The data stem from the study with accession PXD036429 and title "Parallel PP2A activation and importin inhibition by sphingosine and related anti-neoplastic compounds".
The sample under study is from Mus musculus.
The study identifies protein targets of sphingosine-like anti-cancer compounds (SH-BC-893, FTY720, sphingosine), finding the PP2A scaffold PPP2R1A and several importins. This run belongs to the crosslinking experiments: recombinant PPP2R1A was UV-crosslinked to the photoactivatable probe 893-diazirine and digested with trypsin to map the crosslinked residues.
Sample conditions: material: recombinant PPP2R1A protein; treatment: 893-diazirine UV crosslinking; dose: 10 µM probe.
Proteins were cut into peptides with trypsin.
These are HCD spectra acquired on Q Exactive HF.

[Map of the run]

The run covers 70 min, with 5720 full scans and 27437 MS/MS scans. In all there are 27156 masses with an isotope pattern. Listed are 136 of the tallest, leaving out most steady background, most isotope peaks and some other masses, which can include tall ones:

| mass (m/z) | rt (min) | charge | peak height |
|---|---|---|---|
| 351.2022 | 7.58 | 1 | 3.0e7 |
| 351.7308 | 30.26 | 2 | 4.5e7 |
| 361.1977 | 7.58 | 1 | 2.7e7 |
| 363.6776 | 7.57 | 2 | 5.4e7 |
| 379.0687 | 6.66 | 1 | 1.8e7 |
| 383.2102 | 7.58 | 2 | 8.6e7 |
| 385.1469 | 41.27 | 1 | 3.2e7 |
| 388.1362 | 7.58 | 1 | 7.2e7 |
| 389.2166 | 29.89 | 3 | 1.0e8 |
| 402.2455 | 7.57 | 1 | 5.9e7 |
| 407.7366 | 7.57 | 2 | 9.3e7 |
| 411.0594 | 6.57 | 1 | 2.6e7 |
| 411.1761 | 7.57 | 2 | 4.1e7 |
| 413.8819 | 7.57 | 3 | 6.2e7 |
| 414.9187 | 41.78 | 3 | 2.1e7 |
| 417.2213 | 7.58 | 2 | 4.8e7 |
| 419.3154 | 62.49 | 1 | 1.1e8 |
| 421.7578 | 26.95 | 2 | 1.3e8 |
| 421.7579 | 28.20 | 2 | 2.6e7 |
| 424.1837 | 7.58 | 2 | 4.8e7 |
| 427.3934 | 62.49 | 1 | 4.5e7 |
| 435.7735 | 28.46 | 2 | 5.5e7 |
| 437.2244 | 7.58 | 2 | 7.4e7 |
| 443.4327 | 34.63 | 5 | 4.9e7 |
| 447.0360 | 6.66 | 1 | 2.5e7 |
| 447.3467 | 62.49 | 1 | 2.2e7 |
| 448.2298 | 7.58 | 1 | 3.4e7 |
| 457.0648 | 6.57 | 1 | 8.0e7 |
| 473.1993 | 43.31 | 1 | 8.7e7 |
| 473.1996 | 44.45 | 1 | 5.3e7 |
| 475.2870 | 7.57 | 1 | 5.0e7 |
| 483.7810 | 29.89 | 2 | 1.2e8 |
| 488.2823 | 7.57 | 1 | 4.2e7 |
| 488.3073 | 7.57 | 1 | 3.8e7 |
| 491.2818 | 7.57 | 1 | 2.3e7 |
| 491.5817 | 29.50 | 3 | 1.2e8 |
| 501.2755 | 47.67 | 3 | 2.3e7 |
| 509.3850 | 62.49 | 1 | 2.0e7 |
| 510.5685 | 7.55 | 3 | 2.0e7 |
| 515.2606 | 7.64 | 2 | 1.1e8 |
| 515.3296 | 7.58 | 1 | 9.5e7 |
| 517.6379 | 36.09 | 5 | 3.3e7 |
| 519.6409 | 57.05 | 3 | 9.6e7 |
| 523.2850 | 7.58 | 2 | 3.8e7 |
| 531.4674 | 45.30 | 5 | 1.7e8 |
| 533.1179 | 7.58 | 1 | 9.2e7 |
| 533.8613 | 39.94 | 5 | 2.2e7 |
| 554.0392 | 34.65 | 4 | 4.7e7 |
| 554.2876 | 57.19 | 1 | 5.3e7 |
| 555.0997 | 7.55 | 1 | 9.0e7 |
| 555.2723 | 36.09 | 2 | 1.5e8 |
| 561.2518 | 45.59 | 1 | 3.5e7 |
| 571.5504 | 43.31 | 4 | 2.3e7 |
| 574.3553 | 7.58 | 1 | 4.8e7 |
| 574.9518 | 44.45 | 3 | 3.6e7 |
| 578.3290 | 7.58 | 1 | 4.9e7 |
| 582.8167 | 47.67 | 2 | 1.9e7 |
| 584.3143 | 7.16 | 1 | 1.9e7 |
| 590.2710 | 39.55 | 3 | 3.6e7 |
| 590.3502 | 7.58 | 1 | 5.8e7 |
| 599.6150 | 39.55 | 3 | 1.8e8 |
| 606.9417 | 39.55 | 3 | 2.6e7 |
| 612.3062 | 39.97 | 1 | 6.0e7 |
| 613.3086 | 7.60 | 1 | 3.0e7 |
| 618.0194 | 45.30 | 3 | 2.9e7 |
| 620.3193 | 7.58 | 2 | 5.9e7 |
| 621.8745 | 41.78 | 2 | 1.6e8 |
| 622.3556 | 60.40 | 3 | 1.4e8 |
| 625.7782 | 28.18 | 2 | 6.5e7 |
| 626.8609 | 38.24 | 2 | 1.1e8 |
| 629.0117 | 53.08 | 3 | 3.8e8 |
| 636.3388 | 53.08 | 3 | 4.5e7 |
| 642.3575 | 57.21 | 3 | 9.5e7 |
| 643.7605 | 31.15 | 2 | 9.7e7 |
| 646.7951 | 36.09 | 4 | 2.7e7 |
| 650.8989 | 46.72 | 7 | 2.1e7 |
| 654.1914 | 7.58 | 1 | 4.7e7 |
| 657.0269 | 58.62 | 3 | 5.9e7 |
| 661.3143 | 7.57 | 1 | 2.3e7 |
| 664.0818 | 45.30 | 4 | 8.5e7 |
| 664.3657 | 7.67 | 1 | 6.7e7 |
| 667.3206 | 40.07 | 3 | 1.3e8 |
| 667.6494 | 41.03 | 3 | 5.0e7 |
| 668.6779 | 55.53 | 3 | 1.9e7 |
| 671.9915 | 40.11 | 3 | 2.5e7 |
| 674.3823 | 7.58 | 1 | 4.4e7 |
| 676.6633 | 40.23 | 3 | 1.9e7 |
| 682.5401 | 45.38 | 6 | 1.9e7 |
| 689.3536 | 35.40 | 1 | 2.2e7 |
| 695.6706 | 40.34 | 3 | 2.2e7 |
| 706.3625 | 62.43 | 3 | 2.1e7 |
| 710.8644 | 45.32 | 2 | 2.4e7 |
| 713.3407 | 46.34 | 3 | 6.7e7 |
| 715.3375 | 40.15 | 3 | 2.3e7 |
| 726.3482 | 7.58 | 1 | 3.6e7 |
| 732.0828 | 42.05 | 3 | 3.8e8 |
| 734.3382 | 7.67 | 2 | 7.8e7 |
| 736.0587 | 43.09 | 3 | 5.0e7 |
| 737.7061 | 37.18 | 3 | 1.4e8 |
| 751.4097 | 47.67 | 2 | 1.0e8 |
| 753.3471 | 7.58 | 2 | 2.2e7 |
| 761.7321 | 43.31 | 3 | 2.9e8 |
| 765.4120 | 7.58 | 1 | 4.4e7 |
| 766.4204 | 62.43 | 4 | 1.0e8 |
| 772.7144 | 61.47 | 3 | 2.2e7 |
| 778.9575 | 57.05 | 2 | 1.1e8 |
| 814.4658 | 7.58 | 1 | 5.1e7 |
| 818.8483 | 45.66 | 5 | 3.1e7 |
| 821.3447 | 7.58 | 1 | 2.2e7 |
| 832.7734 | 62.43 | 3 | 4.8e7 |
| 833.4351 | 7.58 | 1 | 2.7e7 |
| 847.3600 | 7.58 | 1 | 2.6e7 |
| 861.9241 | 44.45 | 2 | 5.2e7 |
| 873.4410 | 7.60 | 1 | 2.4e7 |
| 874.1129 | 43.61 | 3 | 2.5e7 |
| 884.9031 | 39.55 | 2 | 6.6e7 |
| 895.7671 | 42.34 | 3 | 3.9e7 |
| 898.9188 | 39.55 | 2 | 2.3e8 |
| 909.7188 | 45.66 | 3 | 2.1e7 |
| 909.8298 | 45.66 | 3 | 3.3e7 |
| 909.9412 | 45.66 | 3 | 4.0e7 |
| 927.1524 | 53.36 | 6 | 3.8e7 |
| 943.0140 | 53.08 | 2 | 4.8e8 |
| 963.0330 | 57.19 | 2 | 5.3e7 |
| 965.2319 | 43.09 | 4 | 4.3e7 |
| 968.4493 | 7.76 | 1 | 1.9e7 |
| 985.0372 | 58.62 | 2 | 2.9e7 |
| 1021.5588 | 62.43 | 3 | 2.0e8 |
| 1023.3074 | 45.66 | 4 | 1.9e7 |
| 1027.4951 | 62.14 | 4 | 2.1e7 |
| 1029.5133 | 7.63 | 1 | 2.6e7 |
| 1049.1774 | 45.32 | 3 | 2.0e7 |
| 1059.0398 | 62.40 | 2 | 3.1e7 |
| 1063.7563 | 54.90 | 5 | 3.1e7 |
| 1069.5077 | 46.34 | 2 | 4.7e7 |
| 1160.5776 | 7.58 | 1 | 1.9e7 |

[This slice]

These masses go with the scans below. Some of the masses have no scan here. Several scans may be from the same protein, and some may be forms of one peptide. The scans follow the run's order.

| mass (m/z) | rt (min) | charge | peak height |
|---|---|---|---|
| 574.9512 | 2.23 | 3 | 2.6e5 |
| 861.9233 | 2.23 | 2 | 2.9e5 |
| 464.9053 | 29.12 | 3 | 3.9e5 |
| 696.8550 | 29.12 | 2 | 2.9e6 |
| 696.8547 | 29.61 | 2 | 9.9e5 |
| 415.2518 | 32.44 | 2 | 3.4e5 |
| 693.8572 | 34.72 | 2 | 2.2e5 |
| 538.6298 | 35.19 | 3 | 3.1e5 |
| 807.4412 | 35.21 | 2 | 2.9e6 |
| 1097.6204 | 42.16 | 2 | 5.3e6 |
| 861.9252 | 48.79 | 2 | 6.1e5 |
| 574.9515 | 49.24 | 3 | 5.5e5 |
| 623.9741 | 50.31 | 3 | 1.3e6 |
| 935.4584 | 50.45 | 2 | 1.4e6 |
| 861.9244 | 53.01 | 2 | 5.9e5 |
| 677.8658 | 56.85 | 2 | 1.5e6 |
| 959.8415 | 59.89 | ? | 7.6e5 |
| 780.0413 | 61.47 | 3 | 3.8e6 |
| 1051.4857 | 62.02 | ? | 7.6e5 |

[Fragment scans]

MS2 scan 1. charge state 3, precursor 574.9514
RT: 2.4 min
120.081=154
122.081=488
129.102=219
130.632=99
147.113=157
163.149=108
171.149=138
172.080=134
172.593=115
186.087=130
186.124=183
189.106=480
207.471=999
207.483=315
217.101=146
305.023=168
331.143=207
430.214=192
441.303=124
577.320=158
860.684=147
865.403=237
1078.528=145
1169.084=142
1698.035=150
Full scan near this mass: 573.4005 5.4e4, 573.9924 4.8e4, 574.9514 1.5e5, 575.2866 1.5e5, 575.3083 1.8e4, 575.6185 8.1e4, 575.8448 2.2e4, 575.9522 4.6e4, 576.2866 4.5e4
Peak annotations: 147.11: y(1) +K; 577.32: y(5); 865.40: y(8) +CGQ; 217.10: b(2) +CI; 331.14: b(3) +N; 430.21: b(4) +V; 129.10: y(1)-H2O; 189.11: a(2)
Assignment: CINVLSEVCGQDITTK (high)
From: Serine/threonine-protein phosphatase 2A 65 kDa regulatory subunit A alpha isoform (Ppp2r1a, Q76MZ3)

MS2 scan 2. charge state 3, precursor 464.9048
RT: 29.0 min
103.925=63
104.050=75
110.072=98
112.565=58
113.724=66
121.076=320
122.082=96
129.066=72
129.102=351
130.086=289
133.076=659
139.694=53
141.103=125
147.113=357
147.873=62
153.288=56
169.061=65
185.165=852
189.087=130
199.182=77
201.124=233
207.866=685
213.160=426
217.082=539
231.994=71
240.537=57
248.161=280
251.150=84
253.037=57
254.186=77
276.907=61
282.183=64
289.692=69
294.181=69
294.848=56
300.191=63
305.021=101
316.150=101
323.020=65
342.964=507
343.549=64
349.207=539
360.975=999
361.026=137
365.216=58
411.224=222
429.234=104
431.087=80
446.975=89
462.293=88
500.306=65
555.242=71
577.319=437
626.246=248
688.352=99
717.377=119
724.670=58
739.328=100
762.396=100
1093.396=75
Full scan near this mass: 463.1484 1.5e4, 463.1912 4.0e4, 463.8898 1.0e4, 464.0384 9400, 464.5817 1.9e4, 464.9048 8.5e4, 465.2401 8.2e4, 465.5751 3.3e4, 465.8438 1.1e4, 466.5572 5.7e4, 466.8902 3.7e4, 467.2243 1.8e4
Peak annotations: 147.11: y(1) +K; 248.16: y(2) +T; 349.21: y(3) +T; 462.29: y(4) +I; 577.32: y(5) +D; 762.40: y(7) +GQ; 213.16: b(2) +VL; 300.19: b(3) +S; 429.23: b(4) +E; 129.10: y(1)-H2O; 130.09: y(1)-NH3; 688.35: y(6)-NH3; 282.18: b(3)-H2O; 411.22: b(4)-H2O; 185.17: a(2); 316.15: int. SEV
Assignment: VLSEVCGQDITTK (very high)
From: Serine/threonine-protein phosphatase 2A 65 kDa regulatory subunit A alpha isoform (Ppp2r1a, Q76MZ3)

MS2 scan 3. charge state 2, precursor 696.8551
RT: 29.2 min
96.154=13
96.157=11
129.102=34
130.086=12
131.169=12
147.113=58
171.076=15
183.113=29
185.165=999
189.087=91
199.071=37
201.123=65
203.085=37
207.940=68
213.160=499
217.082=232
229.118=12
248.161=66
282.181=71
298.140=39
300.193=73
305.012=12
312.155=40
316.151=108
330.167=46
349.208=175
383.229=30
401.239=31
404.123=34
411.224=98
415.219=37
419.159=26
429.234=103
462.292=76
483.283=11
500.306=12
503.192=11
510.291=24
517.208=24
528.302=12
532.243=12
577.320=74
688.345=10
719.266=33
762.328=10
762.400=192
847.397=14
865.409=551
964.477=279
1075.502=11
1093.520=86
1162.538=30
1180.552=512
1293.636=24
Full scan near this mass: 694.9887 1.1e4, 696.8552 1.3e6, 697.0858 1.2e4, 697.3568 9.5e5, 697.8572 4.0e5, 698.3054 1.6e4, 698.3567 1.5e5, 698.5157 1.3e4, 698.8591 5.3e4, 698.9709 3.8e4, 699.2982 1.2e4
Same neutral mass as scan 2, at another charge and at about the same time. The peaks in common include scan 2's b(3), b(4), y(1), y(2), y(3), y(4), y(5) and y(7).
Peak annotations: 147.11: y(1) +K; 248.16: y(2) +T; 349.21: y(3) +T; 462.29: y(4) +I; 577.32: y(5) +D; 762.40: y(7) +GQ; 865.41: y(8) +C; 964.48: y(9) +V; 1093.52: y(10) +E; 1180.55: y(11) +S; 1293.64: y(12) +L; 213.16: b(2) +VL; 300.19: b(3) +S; 429.23: b(4) +E; 528.30: b(5) +V; 129.10: y(1)-H2O; 130.09: y(1)-NH3; 847.40: y(8)-H2O; 1075.50: y(10)-H2O; 1162.54: y(11)-H2O; 282.18: b(3)-H2O; 411.22: b(4)-H2O; 510.29: b(5)-H2O; 185.17: a(2); 401.24: a(4); 500.31: a(5); 183.11: int. LS-H2O; 189.09: int. SE-CO; 199.07: int. SE-H2O; 201.12: int. LS; 203.09: int. VC; 217.08: int. SE; 229.12: int. EV; 298.14: int. SEV-H2O; 312.16: int. LSE-H2O; 316.15: int. SEV; 330.17: int. LSE; 404.12: int. CGQD; 419.16: int. SEVC
Assignment: VLSEVCGQDITTK (very high)
From: Serine/threonine-protein phosphatase 2A 65 kDa regulatory subunit A alpha isoform (Ppp2r1a, Q76MZ3)

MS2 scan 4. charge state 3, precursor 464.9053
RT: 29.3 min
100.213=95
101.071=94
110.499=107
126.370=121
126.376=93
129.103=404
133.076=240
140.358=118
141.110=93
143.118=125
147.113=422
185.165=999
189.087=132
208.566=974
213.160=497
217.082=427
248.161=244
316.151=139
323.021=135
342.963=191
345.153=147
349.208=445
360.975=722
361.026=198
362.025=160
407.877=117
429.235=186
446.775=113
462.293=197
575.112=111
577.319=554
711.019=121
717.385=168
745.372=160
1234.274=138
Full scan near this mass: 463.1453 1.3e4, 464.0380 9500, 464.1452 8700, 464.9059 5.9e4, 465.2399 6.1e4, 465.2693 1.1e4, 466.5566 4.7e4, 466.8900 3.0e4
The same precursor as scan 2 and at about the same time. Shared peaks include scan 2's b(2), b(4), y(1), y(2), y(3), y(4) and y(5).
Peak annotations: 147.11: y(1) +K; 248.16: y(2) +T; 349.21: y(3) +T; 462.29: y(4) +I; 577.32: y(5) +D; 213.16: b(2) +VL; 429.24: b(4) +SE; 129.10: y(1)-H2O; 745.37: y(7)-NH3; 185.17: a(2); 189.09: int. SE-CO; 217.08: int. SE; 316.15: int. SEV; 101.07: imm(Q)
Assignment: VLSEVCGQDITTK (very high)
From: Serine/threonine-protein phosphatase 2A 65 kDa regulatory subunit A alpha isoform (Ppp2r1a, Q76MZ3)

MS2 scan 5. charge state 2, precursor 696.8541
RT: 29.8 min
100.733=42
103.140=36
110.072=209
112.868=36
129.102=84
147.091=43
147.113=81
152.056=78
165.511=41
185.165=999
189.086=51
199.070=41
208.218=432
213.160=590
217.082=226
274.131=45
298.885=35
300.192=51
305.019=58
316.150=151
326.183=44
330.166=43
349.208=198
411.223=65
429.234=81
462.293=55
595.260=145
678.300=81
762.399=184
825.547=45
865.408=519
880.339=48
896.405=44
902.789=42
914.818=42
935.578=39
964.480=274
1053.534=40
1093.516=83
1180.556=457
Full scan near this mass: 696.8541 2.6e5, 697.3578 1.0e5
Same neutral mass as scan 4, in a different charge state and at about the same time. The peaks in common include that scan's b(2), b(4), y(1), y(3) and y(4).
Peak annotations: 147.11: y(1) +K; 349.21: y(3) +TT; 462.29: y(4) +I; 762.40: y(7) +GQD; 865.41: y(8) +C; 964.48: y(9) +V; 1093.52: y(10) +E; 1180.56: y(11) +S; 213.16: b(2) +VL; 300.19: b(3) +S; 429.23: b(4) +E; 129.10: y(1)-H2O; 411.22: b(4)-H2O; 185.17: a(2); 189.09: int. SE-CO; 199.07: int. SE-H2O; 217.08: int. SE; 316.15: int. SEV; 330.17: int. LSE
Assignment: VLSEVCGQDITTK (very high)
From: Serine/threonine-protein phosphatase 2A 65 kDa regulatory subunit A alpha isoform (Ppp2r1a, Q76MZ3)

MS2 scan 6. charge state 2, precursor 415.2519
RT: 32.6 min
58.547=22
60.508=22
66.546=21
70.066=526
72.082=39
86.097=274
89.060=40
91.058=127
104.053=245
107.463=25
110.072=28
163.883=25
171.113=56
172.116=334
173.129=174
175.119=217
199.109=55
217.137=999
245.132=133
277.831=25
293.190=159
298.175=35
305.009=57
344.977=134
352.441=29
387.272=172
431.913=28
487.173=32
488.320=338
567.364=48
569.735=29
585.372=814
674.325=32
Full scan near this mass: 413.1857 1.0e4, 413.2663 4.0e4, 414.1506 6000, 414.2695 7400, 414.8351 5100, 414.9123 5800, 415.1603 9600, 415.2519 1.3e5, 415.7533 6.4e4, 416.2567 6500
Peak annotations: 175.12: y(1) +R; 387.27: y(3) +VL; 488.32: y(4) +T; 585.37: y(5) +P; 293.19: y(5)++; 245.13: b(2) +ML; 567.36: y(5)-H2O; 217.14: a(2); 171.11: int. PT-CO; 199.11: int. PT; 298.18: int. PTV; 70.07: imm(P); 72.08: imm(V); 86.10: imm(L/I); 104.05: imm(M)
Assignment: MLPTVLR (high)
From: Serine/threonine-protein phosphatase 2A 65 kDa regulatory subunit A alpha isoform (Ppp2r1a, Q76MZ3)

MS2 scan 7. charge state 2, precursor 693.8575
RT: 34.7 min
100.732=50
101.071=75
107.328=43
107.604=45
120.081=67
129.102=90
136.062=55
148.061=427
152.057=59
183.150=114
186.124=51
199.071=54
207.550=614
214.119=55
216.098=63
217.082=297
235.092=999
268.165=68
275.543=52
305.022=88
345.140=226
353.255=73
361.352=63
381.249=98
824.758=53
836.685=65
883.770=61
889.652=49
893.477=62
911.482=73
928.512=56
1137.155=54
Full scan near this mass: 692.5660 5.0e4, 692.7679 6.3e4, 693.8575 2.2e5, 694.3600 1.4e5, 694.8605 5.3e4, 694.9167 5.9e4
Peak annotations: 148.06: y(1) +E; 235.09: y(2) +S; 268.17: b(3) +IGP; 381.25: b(4) +I; 911.48: b(9); 217.08: y(2)-H2O; 345.14: y(3)-H2O; 893.48: b(9)-H2O; 353.26: a(4); 216.10: int. QS; 101.07: imm(Q)
Assignment: IGPILDNSTLQSE (high)
From: Serine/threonine-protein phosphatase 2A 65 kDa regulatory subunit A alpha isoform (Ppp2r1a, Q76MZ3)

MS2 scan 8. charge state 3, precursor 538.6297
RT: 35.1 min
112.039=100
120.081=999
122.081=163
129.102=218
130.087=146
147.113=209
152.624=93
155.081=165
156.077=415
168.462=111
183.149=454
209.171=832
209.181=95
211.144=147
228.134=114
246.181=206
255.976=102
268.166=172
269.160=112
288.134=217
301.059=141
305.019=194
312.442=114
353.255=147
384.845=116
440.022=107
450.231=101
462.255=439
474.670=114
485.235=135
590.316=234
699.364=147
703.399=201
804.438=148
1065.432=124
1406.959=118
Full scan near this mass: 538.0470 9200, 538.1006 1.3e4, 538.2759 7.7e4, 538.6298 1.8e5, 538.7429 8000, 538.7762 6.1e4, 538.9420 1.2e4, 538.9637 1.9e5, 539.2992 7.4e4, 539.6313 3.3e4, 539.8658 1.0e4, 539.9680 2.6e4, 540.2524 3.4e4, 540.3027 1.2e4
Peak annotations: 147.11: y(1) +K; 246.18: y(2) +V; 462.26: y(4) +SE; 590.32: y(5) +Q; 703.40: y(6) +L; 268.17: b(3) +IGP; 129.10: y(1)-H2O; 130.09: y(1)-NH3
Assignment: IGPILDNSTLQSEVK (very high)
From: Serine/threonine-protein phosphatase 2A 65 kDa regulatory subunit A alpha isoform (Ppp2r1a, Q76MZ3)

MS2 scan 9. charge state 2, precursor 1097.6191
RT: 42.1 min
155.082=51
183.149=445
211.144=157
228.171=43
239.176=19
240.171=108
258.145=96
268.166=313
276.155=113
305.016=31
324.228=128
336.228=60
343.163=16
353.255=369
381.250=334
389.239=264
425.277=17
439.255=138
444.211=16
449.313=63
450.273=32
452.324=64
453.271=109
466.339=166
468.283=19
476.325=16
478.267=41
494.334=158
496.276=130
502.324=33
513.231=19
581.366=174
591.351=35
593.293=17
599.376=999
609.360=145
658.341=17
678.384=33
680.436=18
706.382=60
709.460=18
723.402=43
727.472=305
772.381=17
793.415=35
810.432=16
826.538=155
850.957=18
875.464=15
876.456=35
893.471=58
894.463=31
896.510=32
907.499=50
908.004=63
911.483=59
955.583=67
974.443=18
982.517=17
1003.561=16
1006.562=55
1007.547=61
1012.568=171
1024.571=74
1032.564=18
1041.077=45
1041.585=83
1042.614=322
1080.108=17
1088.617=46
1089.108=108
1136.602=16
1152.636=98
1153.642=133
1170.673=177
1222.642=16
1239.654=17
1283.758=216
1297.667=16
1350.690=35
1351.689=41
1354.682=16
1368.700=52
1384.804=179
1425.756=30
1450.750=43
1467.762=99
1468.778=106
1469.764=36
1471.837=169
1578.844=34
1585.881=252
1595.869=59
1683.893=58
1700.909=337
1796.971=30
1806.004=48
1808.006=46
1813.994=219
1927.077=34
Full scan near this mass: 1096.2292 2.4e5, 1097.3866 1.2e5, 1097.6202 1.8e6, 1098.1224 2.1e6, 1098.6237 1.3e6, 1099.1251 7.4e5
Compared with scan 8, the neutral mass is about 580.36 Da heavier. The peaks in common include scan 8's b(3). Moved by the same mass: that scan's y(1) to 727.47 (y(6) here), y(2) to 826.54 (y(7) here), y(4) to 1042.61 (y(9) here), y(5) to 1170.67 (y(10) here), y(6) to 1283.76 (y(11) here).
Peak annotations: 276.16: y(2) +EK; 389.24: y(3) +L; 502.32: y(4) +I; 599.38: y(5) +P; 727.47: y(6) +K; 826.54: y(7) +V; 955.58: y(8) +E; 1042.61: y(9) +S; 1170.67: y(10) +Q; 1283.76: y(11) +L; 1384.80: y(12) +T; 1471.84: y(13) +S; 1585.88: y(14) +N; 1700.91: y(15) +D; 850.96: y(15)++; 1813.99: y(16) +L; 907.50: y(16)++; 1927.08: y(17) +I; 1012.57: y(18)++ +P; 1041.08: y(19)++ +G; 268.17: b(3) +IGP; 381.25: b(4) +I; 494.33: b(5) +L; 609.36: b(6) +D; 723.40: b(7) +N; 810.43: b(8) +S; 911.48: b(9) +T; 1024.57: b(10) +L; 1152.64: b(11) +Q; 1239.65: b(12) +S; 1368.70: b(13) +E; 1467.76: b(14) +V; 1595.87: b(15) +K; 1806.00: b(17) +PI; 258.15: y(2)-H2O; 581.37: y(5)-H2O; 709.46: y(6)-H2O; 1153.64: y(10)-NH3; 1683.89: y(15)-NH3; 1796.97: y(16)-NH3; 1003.56: y(18)-H2O++; 1032.56: y(19)-NH3++; 476.33: b(5)-H2O; 591.35: b(6)-H2O; 706.38: b(7)-NH3; 793.42: b(8)-NH3; 893.47: b(9)-H2O; 894.46: b(9)-NH3; 1006.56: b(10)-H2O; 1007.55: b(10)-NH3; 1222.64: b(12)-NH3; 1350.69: b(13)-H2O; 1450.75: b(14)-NH3; 1578.84: b(15)-NH3; 240.17: a(3); 353.26: a(4); 466.34: a(5); 1088.62: p-H2O++; 1089.11: p-NH3++; 155.08: int. GP; 183.15: int. PI-CO; 211.14: int. PI; 228.17: int. VK; 324.23: int. PIL; 343.16: int. LDN; 439.26: int. PILD; 444.21: int. QSEV; 452.32: int. KPIL; 453.27: int. PILE; 908.00: y(16)++ isotope; 1041.59: y(19)++ isotope; 1351.69: b(13)-H2O isotope
Assignment: IGPILDNSTLQSEVKPILEK (very high)
From: Serine/threonine-protein phosphatase 2A 65 kDa regulatory subunit A alpha isoform (Ppp2r1a, Q76MZ3)

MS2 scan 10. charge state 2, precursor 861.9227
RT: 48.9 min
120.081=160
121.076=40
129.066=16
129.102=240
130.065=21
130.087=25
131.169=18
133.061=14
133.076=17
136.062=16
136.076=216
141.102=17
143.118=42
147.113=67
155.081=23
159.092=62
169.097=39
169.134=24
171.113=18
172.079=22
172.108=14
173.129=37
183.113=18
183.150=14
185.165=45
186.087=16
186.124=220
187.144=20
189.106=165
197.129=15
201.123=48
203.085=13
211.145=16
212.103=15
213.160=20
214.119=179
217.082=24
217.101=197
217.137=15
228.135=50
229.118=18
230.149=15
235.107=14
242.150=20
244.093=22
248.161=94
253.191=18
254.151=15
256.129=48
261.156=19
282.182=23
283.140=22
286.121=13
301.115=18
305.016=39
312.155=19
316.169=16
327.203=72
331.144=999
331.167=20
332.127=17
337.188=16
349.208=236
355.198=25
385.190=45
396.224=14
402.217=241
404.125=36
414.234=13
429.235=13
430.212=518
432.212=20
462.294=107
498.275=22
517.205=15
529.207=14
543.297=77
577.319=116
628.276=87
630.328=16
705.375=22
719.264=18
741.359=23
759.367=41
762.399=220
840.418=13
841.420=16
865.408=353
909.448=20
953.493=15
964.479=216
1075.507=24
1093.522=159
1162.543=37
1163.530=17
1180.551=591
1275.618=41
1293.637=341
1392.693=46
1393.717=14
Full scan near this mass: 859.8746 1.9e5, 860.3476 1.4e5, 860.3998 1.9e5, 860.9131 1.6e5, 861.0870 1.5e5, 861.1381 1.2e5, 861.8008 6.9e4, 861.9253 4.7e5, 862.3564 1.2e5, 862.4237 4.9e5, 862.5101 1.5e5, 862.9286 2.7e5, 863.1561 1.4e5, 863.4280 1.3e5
Same neutral mass as scan 1, at another charge, but 47 min later. The peaks in common include that scan's b(2), b(3), b(4), y(1), y(5) and y(8).
Peak annotations: 147.11: y(1) +K; 248.16: y(2) +T; 349.21: y(3) +T; 462.29: y(4) +I; 577.32: y(5) +D; 705.38: y(6) +Q; 762.40: y(7) +G; 865.41: y(8) +C; 964.48: y(9) +V; 1093.52: y(10) +E; 1180.55: y(11) +S; 1293.64: y(12) +L; 1392.69: y(13) +V; 217.10: b(2) +CI; 331.14: b(3) +N; 430.21: b(4) +V; 543.30: b(5) +L; 630.33: b(6) +S; 759.37: b(7) +E; 129.10: y(1)-H2O; 130.09: y(1)-NH3; 230.15: y(2)-H2O; 1075.51: y(10)-H2O; 1162.54: y(11)-H2O; 1163.53: y(11)-NH3; 1275.62: y(12)-H2O; 741.36: b(7)-H2O; 841.42: b(8)-NH3; 189.11: a(2); 402.22: a(4); 173.13: int. LS-CO; 183.11: int. LS-H2O; 185.17: int. VL-CO; 186.09: int. GQ; 186.12: int. NV-CO; 201.12: int. LS; 203.09: int. VC; 213.16: int. VL; 214.12: int. NV; 217.08: int. SE; 228.14: int. IN; 229.12: int. EV; 244.09: int. QD; 301.12: int. GQD; 327.20: int. INV; 332.13: int. EVC; 404.13: int. CGQD; 414.23: int. NVLS; 429.24: int. VLSE
Assignment: CINVLSEVCGQDITTK (very high)
From: Serine/threonine-protein phosphatase 2A 65 kDa regulatory subunit A alpha isoform (Ppp2r1a, Q76MZ3)

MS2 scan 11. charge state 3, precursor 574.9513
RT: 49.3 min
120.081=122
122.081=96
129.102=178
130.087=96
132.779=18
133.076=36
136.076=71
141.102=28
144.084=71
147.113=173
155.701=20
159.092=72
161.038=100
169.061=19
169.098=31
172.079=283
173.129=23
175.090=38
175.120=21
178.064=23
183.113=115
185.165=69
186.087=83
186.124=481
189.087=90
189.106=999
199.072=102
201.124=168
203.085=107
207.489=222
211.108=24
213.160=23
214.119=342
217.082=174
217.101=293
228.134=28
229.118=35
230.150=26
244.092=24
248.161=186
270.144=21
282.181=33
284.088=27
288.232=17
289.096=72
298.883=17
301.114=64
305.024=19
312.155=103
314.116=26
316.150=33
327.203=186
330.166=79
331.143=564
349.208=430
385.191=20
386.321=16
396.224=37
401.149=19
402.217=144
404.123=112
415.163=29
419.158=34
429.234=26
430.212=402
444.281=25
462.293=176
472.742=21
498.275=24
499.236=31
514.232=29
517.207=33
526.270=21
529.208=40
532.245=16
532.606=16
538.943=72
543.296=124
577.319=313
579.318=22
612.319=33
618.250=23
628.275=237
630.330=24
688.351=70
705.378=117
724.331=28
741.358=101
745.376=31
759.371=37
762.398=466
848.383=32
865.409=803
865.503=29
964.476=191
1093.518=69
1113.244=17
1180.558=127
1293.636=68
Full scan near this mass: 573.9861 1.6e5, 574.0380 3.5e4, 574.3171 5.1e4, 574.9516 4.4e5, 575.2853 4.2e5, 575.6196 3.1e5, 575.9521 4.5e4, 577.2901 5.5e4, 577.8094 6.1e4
Same precursor as scan 1, but 47 min later. Recurring here: that scan's b(2), b(3), b(4), y(1), y(5) and y(8).
Peak annotations: 147.11: y(1) +K; 248.16: y(2) +T; 349.21: y(3) +T; 462.29: y(4) +I; 577.32: y(5) +D; 705.38: y(6) +Q; 762.40: y(7) +G; 865.41: y(8) +C; 964.48: y(9) +V; 1093.52: y(10) +E; 1180.56: y(11) +S; 1293.64: y(12) +L; 217.10: b(2) +CI; 331.14: b(3) +N; 430.21: b(4) +V; 543.30: b(5) +L; 630.33: b(6) +S; 759.37: b(7) +E; 129.10: y(1)-H2O; 130.09: y(1)-NH3; 230.15: y(2)-H2O; 444.28: y(4)-H2O; 688.35: y(6)-NH3; 745.38: y(7)-NH3; 848.38: y(8)-NH3; 314.12: b(3)-NH3; 526.27: b(5)-NH3; 612.32: b(6)-H2O; 741.36: b(7)-H2O; 189.11: a(2); 402.22: a(4); 161.04: int. CG; 173.13: int. LS-CO; 175.09: int. VC-CO; 183.11: int. LS-H2O; 185.17: int. VL-CO; 186.09: int. GQ; 186.12: int. NV-CO; 189.09: int. SE-CO; 199.07: int. SE-H2O; 201.12: int. LS; 203.09: int. VC; 211.11: int. EV-H2O; 213.16: int. VL; 214.12: int. NV; 217.08: int. SE; 228.13: int. IN; 229.12: int. EV; 244.09: int. QD; 289.10: int. CGQ; 301.11: int. GQD; 312.16: int. LSE-H2O; 316.15: int. SEV; 327.20: int. INV; 330.17: int. LSE; 404.12: int. CGQD; 419.16: int. SEVC; 429.23: int. VLSE
Assignment: CINVLSEVCGQDITTK (very high)
From: Serine/threonine-protein phosphatase 2A 65 kDa regulatory subunit A alpha isoform (Ppp2r1a, Q76MZ3)

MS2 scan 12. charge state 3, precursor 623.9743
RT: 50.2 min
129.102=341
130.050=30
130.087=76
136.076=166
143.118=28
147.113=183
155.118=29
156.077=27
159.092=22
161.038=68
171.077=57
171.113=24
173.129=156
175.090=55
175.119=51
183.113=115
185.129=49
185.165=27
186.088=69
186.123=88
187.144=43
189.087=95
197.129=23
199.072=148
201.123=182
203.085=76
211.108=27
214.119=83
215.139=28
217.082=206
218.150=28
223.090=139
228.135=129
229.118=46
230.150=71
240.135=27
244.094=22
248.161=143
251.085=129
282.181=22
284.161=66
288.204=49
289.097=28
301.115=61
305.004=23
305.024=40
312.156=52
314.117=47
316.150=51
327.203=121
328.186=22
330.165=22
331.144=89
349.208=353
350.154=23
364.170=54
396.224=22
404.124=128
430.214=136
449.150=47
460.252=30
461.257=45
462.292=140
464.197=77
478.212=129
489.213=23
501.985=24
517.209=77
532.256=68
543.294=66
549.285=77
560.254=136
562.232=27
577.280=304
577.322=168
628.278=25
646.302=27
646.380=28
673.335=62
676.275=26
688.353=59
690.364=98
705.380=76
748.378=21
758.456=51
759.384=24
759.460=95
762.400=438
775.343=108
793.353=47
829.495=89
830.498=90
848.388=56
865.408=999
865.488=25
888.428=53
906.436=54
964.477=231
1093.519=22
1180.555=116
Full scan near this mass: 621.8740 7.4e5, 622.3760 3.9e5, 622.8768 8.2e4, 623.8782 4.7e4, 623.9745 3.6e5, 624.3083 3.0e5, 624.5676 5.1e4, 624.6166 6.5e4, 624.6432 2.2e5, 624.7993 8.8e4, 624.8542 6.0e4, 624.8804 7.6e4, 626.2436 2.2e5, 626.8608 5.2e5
Compared with scan 1, this peptide measures about 147.07 Da heavier. Recurring here: scan 1's y(1), y(5) and y(8). Shifted by that mass: that scan's b(2) to 364.17 (b(3) here), b(3) to 478.21 (b(4) here), b(4) to 577.28 (b(5) here).
Peak annotations: 147.11: y(1) +K; 248.16: y(2) +T; 349.21: y(3) +T; 462.29: y(4) +I; 577.32: y(5) +D; 705.38: y(6) +Q; 762.40: y(7) +G; 865.41: y(8) +C; 964.48: y(9) +V; 1093.52: y(10) +E; 1180.56: y(11) +S; 251.09: b(2) +FC; 364.17: b(3) +I; 478.21: b(4) +N; 577.28: b(5) +V; 690.36: b(6) +L; 906.44: b(8) +SE; 129.10: y(1)-H2O; 130.09: y(1)-NH3; 230.15: y(2)-H2O; 688.35: y(6)-NH3; 848.39: y(8)-NH3; 560.25: b(5)-NH3; 673.34: b(6)-NH3; 759.38: b(7)-H2O; 888.43: b(8)-H2O; 223.09: a(2); 549.29: a(5); 161.04: int. CG; 173.13: int. LS-CO; 175.09: int. VC-CO; 183.11: int. LS-H2O; 186.09: int. GQ; 186.12: int. NV-CO; 187.14: int. IT-CO; 189.09: int. SE-CO; 197.13: int. IT-H2O; 199.07: int. SE-H2O; 201.12: int. LS; 203.09: int. VC; 211.11: int. EV-H2O; 214.12: int. NV; 215.14: int. IT; 217.08: int. SE; 228.14: int. IN; 229.12: int. EV; 244.09: int. QD; 289.10: int. CGQ; 301.12: int. GQD; 312.16: int. LSE-H2O; 316.15: int. SEV; 327.20: int. INV; 330.17: int. LSE; 331.14: int. CIN; 404.12: int. CGQD; 430.21: int. CINV
Assignment: FCINVLSEVCGQDITTK (very high)
From: Serine/threonine-protein phosphatase 2A 65 kDa regulatory subunit A alpha isoform (Ppp2r1a, Q76MZ3)

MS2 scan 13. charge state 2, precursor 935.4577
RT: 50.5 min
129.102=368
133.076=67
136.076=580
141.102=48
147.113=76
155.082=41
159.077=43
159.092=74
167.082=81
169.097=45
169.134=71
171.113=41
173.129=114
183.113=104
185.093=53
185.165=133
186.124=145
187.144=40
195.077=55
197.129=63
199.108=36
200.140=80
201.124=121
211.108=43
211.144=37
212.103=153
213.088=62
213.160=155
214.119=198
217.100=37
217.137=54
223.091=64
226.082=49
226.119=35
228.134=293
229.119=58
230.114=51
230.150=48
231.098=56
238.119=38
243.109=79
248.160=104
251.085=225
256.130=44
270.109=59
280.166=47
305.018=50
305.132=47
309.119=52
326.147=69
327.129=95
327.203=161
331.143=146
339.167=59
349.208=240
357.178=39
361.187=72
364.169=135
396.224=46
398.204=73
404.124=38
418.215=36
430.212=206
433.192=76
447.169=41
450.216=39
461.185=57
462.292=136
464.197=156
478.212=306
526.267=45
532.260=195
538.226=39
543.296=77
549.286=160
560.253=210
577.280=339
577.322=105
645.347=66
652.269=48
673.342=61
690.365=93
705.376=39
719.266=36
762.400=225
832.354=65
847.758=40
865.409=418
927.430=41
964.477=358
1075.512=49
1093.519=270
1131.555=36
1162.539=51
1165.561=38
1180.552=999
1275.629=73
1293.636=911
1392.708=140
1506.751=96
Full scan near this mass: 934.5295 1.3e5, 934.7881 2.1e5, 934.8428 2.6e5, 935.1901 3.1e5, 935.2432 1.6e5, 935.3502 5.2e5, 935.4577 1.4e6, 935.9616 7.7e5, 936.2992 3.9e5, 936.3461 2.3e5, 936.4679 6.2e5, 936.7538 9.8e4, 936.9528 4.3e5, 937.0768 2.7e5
Same neutral mass as scan 12, at another charge and at about the same time. The peaks in common include that scan's y(4), y(5), y(6), y(7), y(8), y(9), y(10) and y(11).
Peak annotations: 147.11: y(1) +K; 248.16: y(2) +T; 349.21: y(3) +T; 462.29: y(4) +I; 577.32: y(5) +D; 705.38: y(6) +Q; 762.40: y(7) +G; 865.41: y(8) +C; 964.48: y(9) +V; 1093.52: y(10) +E; 1180.55: y(11) +S; 1293.64: y(12) +L; 1392.71: y(13) +V; 1506.75: y(14) +N; 251.09: b(2) +FC; 364.17: b(3) +I; 478.21: b(4) +N; 577.28: b(5) +V; 690.37: b(6) +L; 129.10: y(1)-H2O; 230.15: y(2)-H2O; 1075.51: y(10)-H2O; 1162.54: y(11)-H2O; 1275.63: y(12)-H2O; 461.19: b(4)-NH3; 560.25: b(5)-NH3; 673.34: b(6)-NH3; 223.09: a(2); 450.22: a(4); 549.29: a(5); 173.13: int. LS-CO; 183.11: int. LS-H2O; 185.17: int. VL-CO; 186.12: int. NV-CO; 200.14: int. IN-CO; 201.12: int. LS; 211.11: int. EV-H2O; 213.16: int. VL; 214.12: int. NV; 217.10: int. CI; 228.13: int. IN; 229.12: int. EV; 327.20: int. INV; 331.14: int. CIN; 357.18: int. QDI; 404.12: int. CGQD; 430.21: int. CINV
Assignment: FCINVLSEVCGQDITTK (very high)
From: Serine/threonine-protein phosphatase 2A 65 kDa regulatory subunit A alpha isoform (Ppp2r1a, Q76MZ3)

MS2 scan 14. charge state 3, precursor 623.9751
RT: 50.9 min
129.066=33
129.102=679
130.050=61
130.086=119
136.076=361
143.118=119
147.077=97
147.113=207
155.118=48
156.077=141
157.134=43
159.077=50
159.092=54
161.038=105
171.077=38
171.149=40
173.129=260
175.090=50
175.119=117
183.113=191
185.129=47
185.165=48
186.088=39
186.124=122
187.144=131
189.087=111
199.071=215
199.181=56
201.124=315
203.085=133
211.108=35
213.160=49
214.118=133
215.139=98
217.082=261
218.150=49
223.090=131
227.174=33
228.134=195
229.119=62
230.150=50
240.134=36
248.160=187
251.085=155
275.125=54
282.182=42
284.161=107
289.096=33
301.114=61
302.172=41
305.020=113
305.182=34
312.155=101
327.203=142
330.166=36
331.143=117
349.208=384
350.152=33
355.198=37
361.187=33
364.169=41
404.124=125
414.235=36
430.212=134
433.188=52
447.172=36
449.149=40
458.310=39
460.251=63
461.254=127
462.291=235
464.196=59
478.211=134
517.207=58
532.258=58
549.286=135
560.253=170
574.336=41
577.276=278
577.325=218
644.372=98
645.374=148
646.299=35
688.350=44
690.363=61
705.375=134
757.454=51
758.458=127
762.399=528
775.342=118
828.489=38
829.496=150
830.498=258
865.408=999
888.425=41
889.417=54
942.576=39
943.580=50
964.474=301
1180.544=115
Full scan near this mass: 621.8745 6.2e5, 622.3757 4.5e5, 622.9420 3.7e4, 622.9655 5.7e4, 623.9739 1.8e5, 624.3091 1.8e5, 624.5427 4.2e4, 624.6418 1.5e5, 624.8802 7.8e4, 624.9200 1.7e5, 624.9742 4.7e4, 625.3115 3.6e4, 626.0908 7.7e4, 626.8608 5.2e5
The same precursor as scan 12. Recurring here: that scan's y(2), y(3), y(4), y(6), y(7), y(8), y(9) and y(11).
Peak annotations: 147.11: y(1) +K; 248.16: y(2) +T; 349.21: y(3) +T; 462.29: y(4) +I; 705.38: y(6) +QD; 762.40: y(7) +G; 865.41: y(8) +C; 964.47: y(9) +V; 1180.54: y(11) +SE; 251.09: b(2) +FC; 364.17: b(3) +I; 478.21: b(4) +N; 577.28: b(5) +V; 690.36: b(6) +L; 129.10: y(1)-H2O; 130.09: y(1)-NH3; 230.15: y(2)-H2O; 688.35: y(6)-NH3; 560.25: b(5)-NH3; 888.43: b(8)-H2O; 889.42: b(8)-NH3; 223.09: a(2); 549.29: a(5); 289.10: int. CGQ; 301.11: int. GQD; 312.16: int. LSE-H2O; 327.20: int. INV; 330.17: int. LSE; 331.14: int. CIN; 404.12: int. CGQD; 414.24: int. NVLS; 430.21: int. CINV
Assignment: FCINVLSEVCGQDITTK (very high)
From: Serine/threonine-protein phosphatase 2A 65 kDa regulatory subunit A alpha isoform (Ppp2r1a, Q76MZ3)

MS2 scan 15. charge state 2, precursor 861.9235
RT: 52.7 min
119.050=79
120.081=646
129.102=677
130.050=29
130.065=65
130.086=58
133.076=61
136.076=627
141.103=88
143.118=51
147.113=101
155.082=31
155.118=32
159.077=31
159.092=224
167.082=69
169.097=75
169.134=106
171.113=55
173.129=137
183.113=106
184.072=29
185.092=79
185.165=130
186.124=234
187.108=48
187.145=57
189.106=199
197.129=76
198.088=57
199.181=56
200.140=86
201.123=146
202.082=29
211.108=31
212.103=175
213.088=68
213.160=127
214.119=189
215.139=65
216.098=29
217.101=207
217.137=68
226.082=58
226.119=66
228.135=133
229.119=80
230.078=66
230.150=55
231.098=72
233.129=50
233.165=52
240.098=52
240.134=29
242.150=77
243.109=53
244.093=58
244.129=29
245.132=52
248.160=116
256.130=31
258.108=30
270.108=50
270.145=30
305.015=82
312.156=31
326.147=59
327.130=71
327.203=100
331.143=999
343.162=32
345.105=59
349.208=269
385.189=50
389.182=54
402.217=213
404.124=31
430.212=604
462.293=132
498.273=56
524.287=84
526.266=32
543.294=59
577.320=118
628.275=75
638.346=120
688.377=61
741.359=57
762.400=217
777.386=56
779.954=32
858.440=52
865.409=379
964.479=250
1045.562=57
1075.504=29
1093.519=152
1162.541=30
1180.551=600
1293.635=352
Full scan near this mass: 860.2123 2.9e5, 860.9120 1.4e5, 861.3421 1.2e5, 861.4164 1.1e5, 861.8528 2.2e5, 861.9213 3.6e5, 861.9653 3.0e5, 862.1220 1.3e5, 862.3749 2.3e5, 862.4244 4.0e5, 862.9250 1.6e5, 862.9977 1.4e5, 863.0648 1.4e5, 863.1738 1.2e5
The same neutral mass as scan 1, at another charge, but 50 min later. The peaks in common include scan 1's b(2), b(3), b(4), y(1), y(5) and y(8).
Peak annotations: 147.11: y(1) +K; 248.16: y(2) +T; 349.21: y(3) +T; 462.29: y(4) +I; 577.32: y(5) +D; 762.40: y(7) +GQ; 865.41: y(8) +C; 964.48: y(9) +V; 1093.52: y(10) +E; 1180.55: y(11) +S; 1293.64: y(12) +L; 217.10: b(2) +CI; 331.14: b(3) +N; 430.21: b(4) +V; 543.29: b(5) +L; 858.44: b(8) +SEV; 129.10: y(1)-H2O; 130.09: y(1)-NH3; 230.15: y(2)-H2O; 1075.50: y(10)-H2O; 1162.54: y(11)-H2O; 526.27: b(5)-NH3; 741.36: b(7)-H2O; 189.11: a(2); 402.22: a(4); 173.13: int. LS-CO; 183.11: int. LS-H2O; 185.17: int. VL-CO; 186.12: int. NV-CO; 187.15: int. IT-CO; 197.13: int. IT-H2O; 200.14: int. IN-CO; 201.12: int. LS; 211.11: int. EV-H2O; 213.16: int. VL; 214.12: int. NV; 215.14: int. IT; 216.10: int. QD-CO; 228.14: int. IN; 229.12: int. EV; 244.09: int. QD; 327.20: int. INV; 404.12: int. CGQD
Assignment: CINVLSEVCGQDITTK (very high)
From: Serine/threonine-protein phosphatase 2A 65 kDa regulatory subunit A alpha isoform (Ppp2r1a, Q76MZ3)

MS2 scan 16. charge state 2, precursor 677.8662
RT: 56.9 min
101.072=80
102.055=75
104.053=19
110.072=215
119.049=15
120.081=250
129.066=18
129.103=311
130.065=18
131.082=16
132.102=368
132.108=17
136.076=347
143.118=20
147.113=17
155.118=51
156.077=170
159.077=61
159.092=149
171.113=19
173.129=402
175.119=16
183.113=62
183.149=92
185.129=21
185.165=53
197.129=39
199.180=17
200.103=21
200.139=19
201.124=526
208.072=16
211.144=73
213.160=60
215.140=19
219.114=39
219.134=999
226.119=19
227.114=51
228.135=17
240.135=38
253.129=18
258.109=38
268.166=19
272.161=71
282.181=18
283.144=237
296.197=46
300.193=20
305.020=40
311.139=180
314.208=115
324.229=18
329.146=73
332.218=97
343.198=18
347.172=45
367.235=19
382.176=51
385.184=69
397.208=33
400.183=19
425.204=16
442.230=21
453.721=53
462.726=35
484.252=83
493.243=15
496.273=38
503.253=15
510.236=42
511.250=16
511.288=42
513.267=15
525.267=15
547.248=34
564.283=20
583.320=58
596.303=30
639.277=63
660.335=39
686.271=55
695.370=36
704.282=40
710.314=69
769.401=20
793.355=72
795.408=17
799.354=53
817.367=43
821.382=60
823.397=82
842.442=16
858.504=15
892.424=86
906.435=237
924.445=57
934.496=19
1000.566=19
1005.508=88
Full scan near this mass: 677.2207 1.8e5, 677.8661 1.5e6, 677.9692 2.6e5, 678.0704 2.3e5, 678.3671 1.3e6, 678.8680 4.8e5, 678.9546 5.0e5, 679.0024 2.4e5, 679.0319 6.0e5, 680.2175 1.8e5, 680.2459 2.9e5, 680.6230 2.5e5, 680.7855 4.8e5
Peak annotations: 132.10: y(1) +L; 219.13: y(2) +S; 332.22: y(3) +L; 311.14: b(2) +YF; 382.18: b(3) +A; 510.24: b(4) +Q; 639.28: b(5) +E; 710.31: b(6) +A; 823.40: b(7) +L; 924.45: b(8) +T; 201.12: y(2)-H2O; 314.21: y(3)-H2O; 906.44: b(8)-H2O; 1005.51: b(9)-H2O; 283.14: a(2); 795.41: a(7); 185.13: int. AL; 185.17: int. VL-CO; 197.13: int. LT-H2O; 200.10: int. AQ; 213.16: int. VL; 215.14: int. LT; 219.11: int. FA; 258.11: int. QE; 282.18: int. VLS-H2O; 300.19: int. VLS; 329.15: int. AQE; 347.17: int. FAQ; 400.18: int. AQEA; 442.23: int. QEAL; 101.07: imm(Q); 102.06: imm(E); 120.08: imm(F); 136.08: imm(Y)
Assignment: YFAQEALTVLSL (very high)
From: Serine/threonine-protein phosphatase 2A 65 kDa regulatory subunit A alpha isoform (Ppp2r1a, Q76MZ3)

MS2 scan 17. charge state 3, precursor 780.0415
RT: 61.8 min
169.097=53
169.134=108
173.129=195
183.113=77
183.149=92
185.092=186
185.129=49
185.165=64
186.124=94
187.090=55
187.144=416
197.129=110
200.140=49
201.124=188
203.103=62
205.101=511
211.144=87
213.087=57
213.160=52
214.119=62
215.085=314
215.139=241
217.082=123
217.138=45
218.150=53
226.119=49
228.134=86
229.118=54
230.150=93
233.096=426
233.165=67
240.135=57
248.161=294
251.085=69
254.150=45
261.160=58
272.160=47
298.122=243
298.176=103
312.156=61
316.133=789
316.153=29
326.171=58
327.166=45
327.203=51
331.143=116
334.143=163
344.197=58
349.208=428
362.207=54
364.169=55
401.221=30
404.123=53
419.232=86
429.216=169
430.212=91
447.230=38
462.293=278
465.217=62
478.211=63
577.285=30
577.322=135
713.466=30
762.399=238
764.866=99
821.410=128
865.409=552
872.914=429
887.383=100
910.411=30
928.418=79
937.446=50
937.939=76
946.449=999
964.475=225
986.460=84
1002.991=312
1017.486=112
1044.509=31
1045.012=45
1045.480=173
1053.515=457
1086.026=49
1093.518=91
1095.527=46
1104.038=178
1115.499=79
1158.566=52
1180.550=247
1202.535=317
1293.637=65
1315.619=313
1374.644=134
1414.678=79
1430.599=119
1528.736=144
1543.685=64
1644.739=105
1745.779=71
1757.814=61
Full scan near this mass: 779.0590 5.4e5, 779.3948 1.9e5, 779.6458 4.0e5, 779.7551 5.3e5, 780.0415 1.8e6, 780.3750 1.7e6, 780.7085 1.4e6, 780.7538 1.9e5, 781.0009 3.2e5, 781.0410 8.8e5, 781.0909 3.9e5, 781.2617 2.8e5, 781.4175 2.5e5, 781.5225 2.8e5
Peak annotations: none made
Assignment: unassigned

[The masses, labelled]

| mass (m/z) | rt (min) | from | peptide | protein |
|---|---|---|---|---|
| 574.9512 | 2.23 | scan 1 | CINVLSEVCGQDITTK | Ppp2r1a |
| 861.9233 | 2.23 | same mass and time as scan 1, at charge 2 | CINVLSEVCGQDITTK | Ppp2r1a |
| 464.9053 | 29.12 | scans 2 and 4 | VLSEVCGQDITTK | Ppp2r1a |
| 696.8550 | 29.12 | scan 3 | VLSEVCGQDITTK | Ppp2r1a |
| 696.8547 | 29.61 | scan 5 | VLSEVCGQDITTK | Ppp2r1a |
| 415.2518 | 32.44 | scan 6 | MLPTVLR | Ppp2r1a |
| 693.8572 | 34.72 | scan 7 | IGPILDNSTLQSE | Ppp2r1a |
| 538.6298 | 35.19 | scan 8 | IGPILDNSTLQSEVK | Ppp2r1a |
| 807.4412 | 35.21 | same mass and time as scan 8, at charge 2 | IGPILDNSTLQSEVK | Ppp2r1a |
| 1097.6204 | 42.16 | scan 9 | IGPILDNSTLQSEVKPILEK | Ppp2r1a |
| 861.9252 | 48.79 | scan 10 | CINVLSEVCGQDITTK | Ppp2r1a |
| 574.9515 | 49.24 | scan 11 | CINVLSEVCGQDITTK | Ppp2r1a |
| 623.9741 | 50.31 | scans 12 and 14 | FCINVLSEVCGQDITTK | Ppp2r1a |
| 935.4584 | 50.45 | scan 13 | FCINVLSEVCGQDITTK | Ppp2r1a |
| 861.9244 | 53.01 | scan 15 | CINVLSEVCGQDITTK | Ppp2r1a |
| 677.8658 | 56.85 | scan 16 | YFAQEALTVLSL | Ppp2r1a |
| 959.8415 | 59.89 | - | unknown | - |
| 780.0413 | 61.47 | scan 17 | unknown | - |
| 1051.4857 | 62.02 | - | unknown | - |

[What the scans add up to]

- Scans 1, 2, 3, 4, 5, 6, 7, 8, 9, 10, 11, 12, 13, 14, 15 and 16: 8 peptides of Serine/threonine-protein phosphatase 2A 65 kDa regulatory subunit A alpha isoform (Ppp2r1a, Q76MZ3). These scans cover residues 503-519, 521-527, 547-566 and 577-588 of its 589 residues.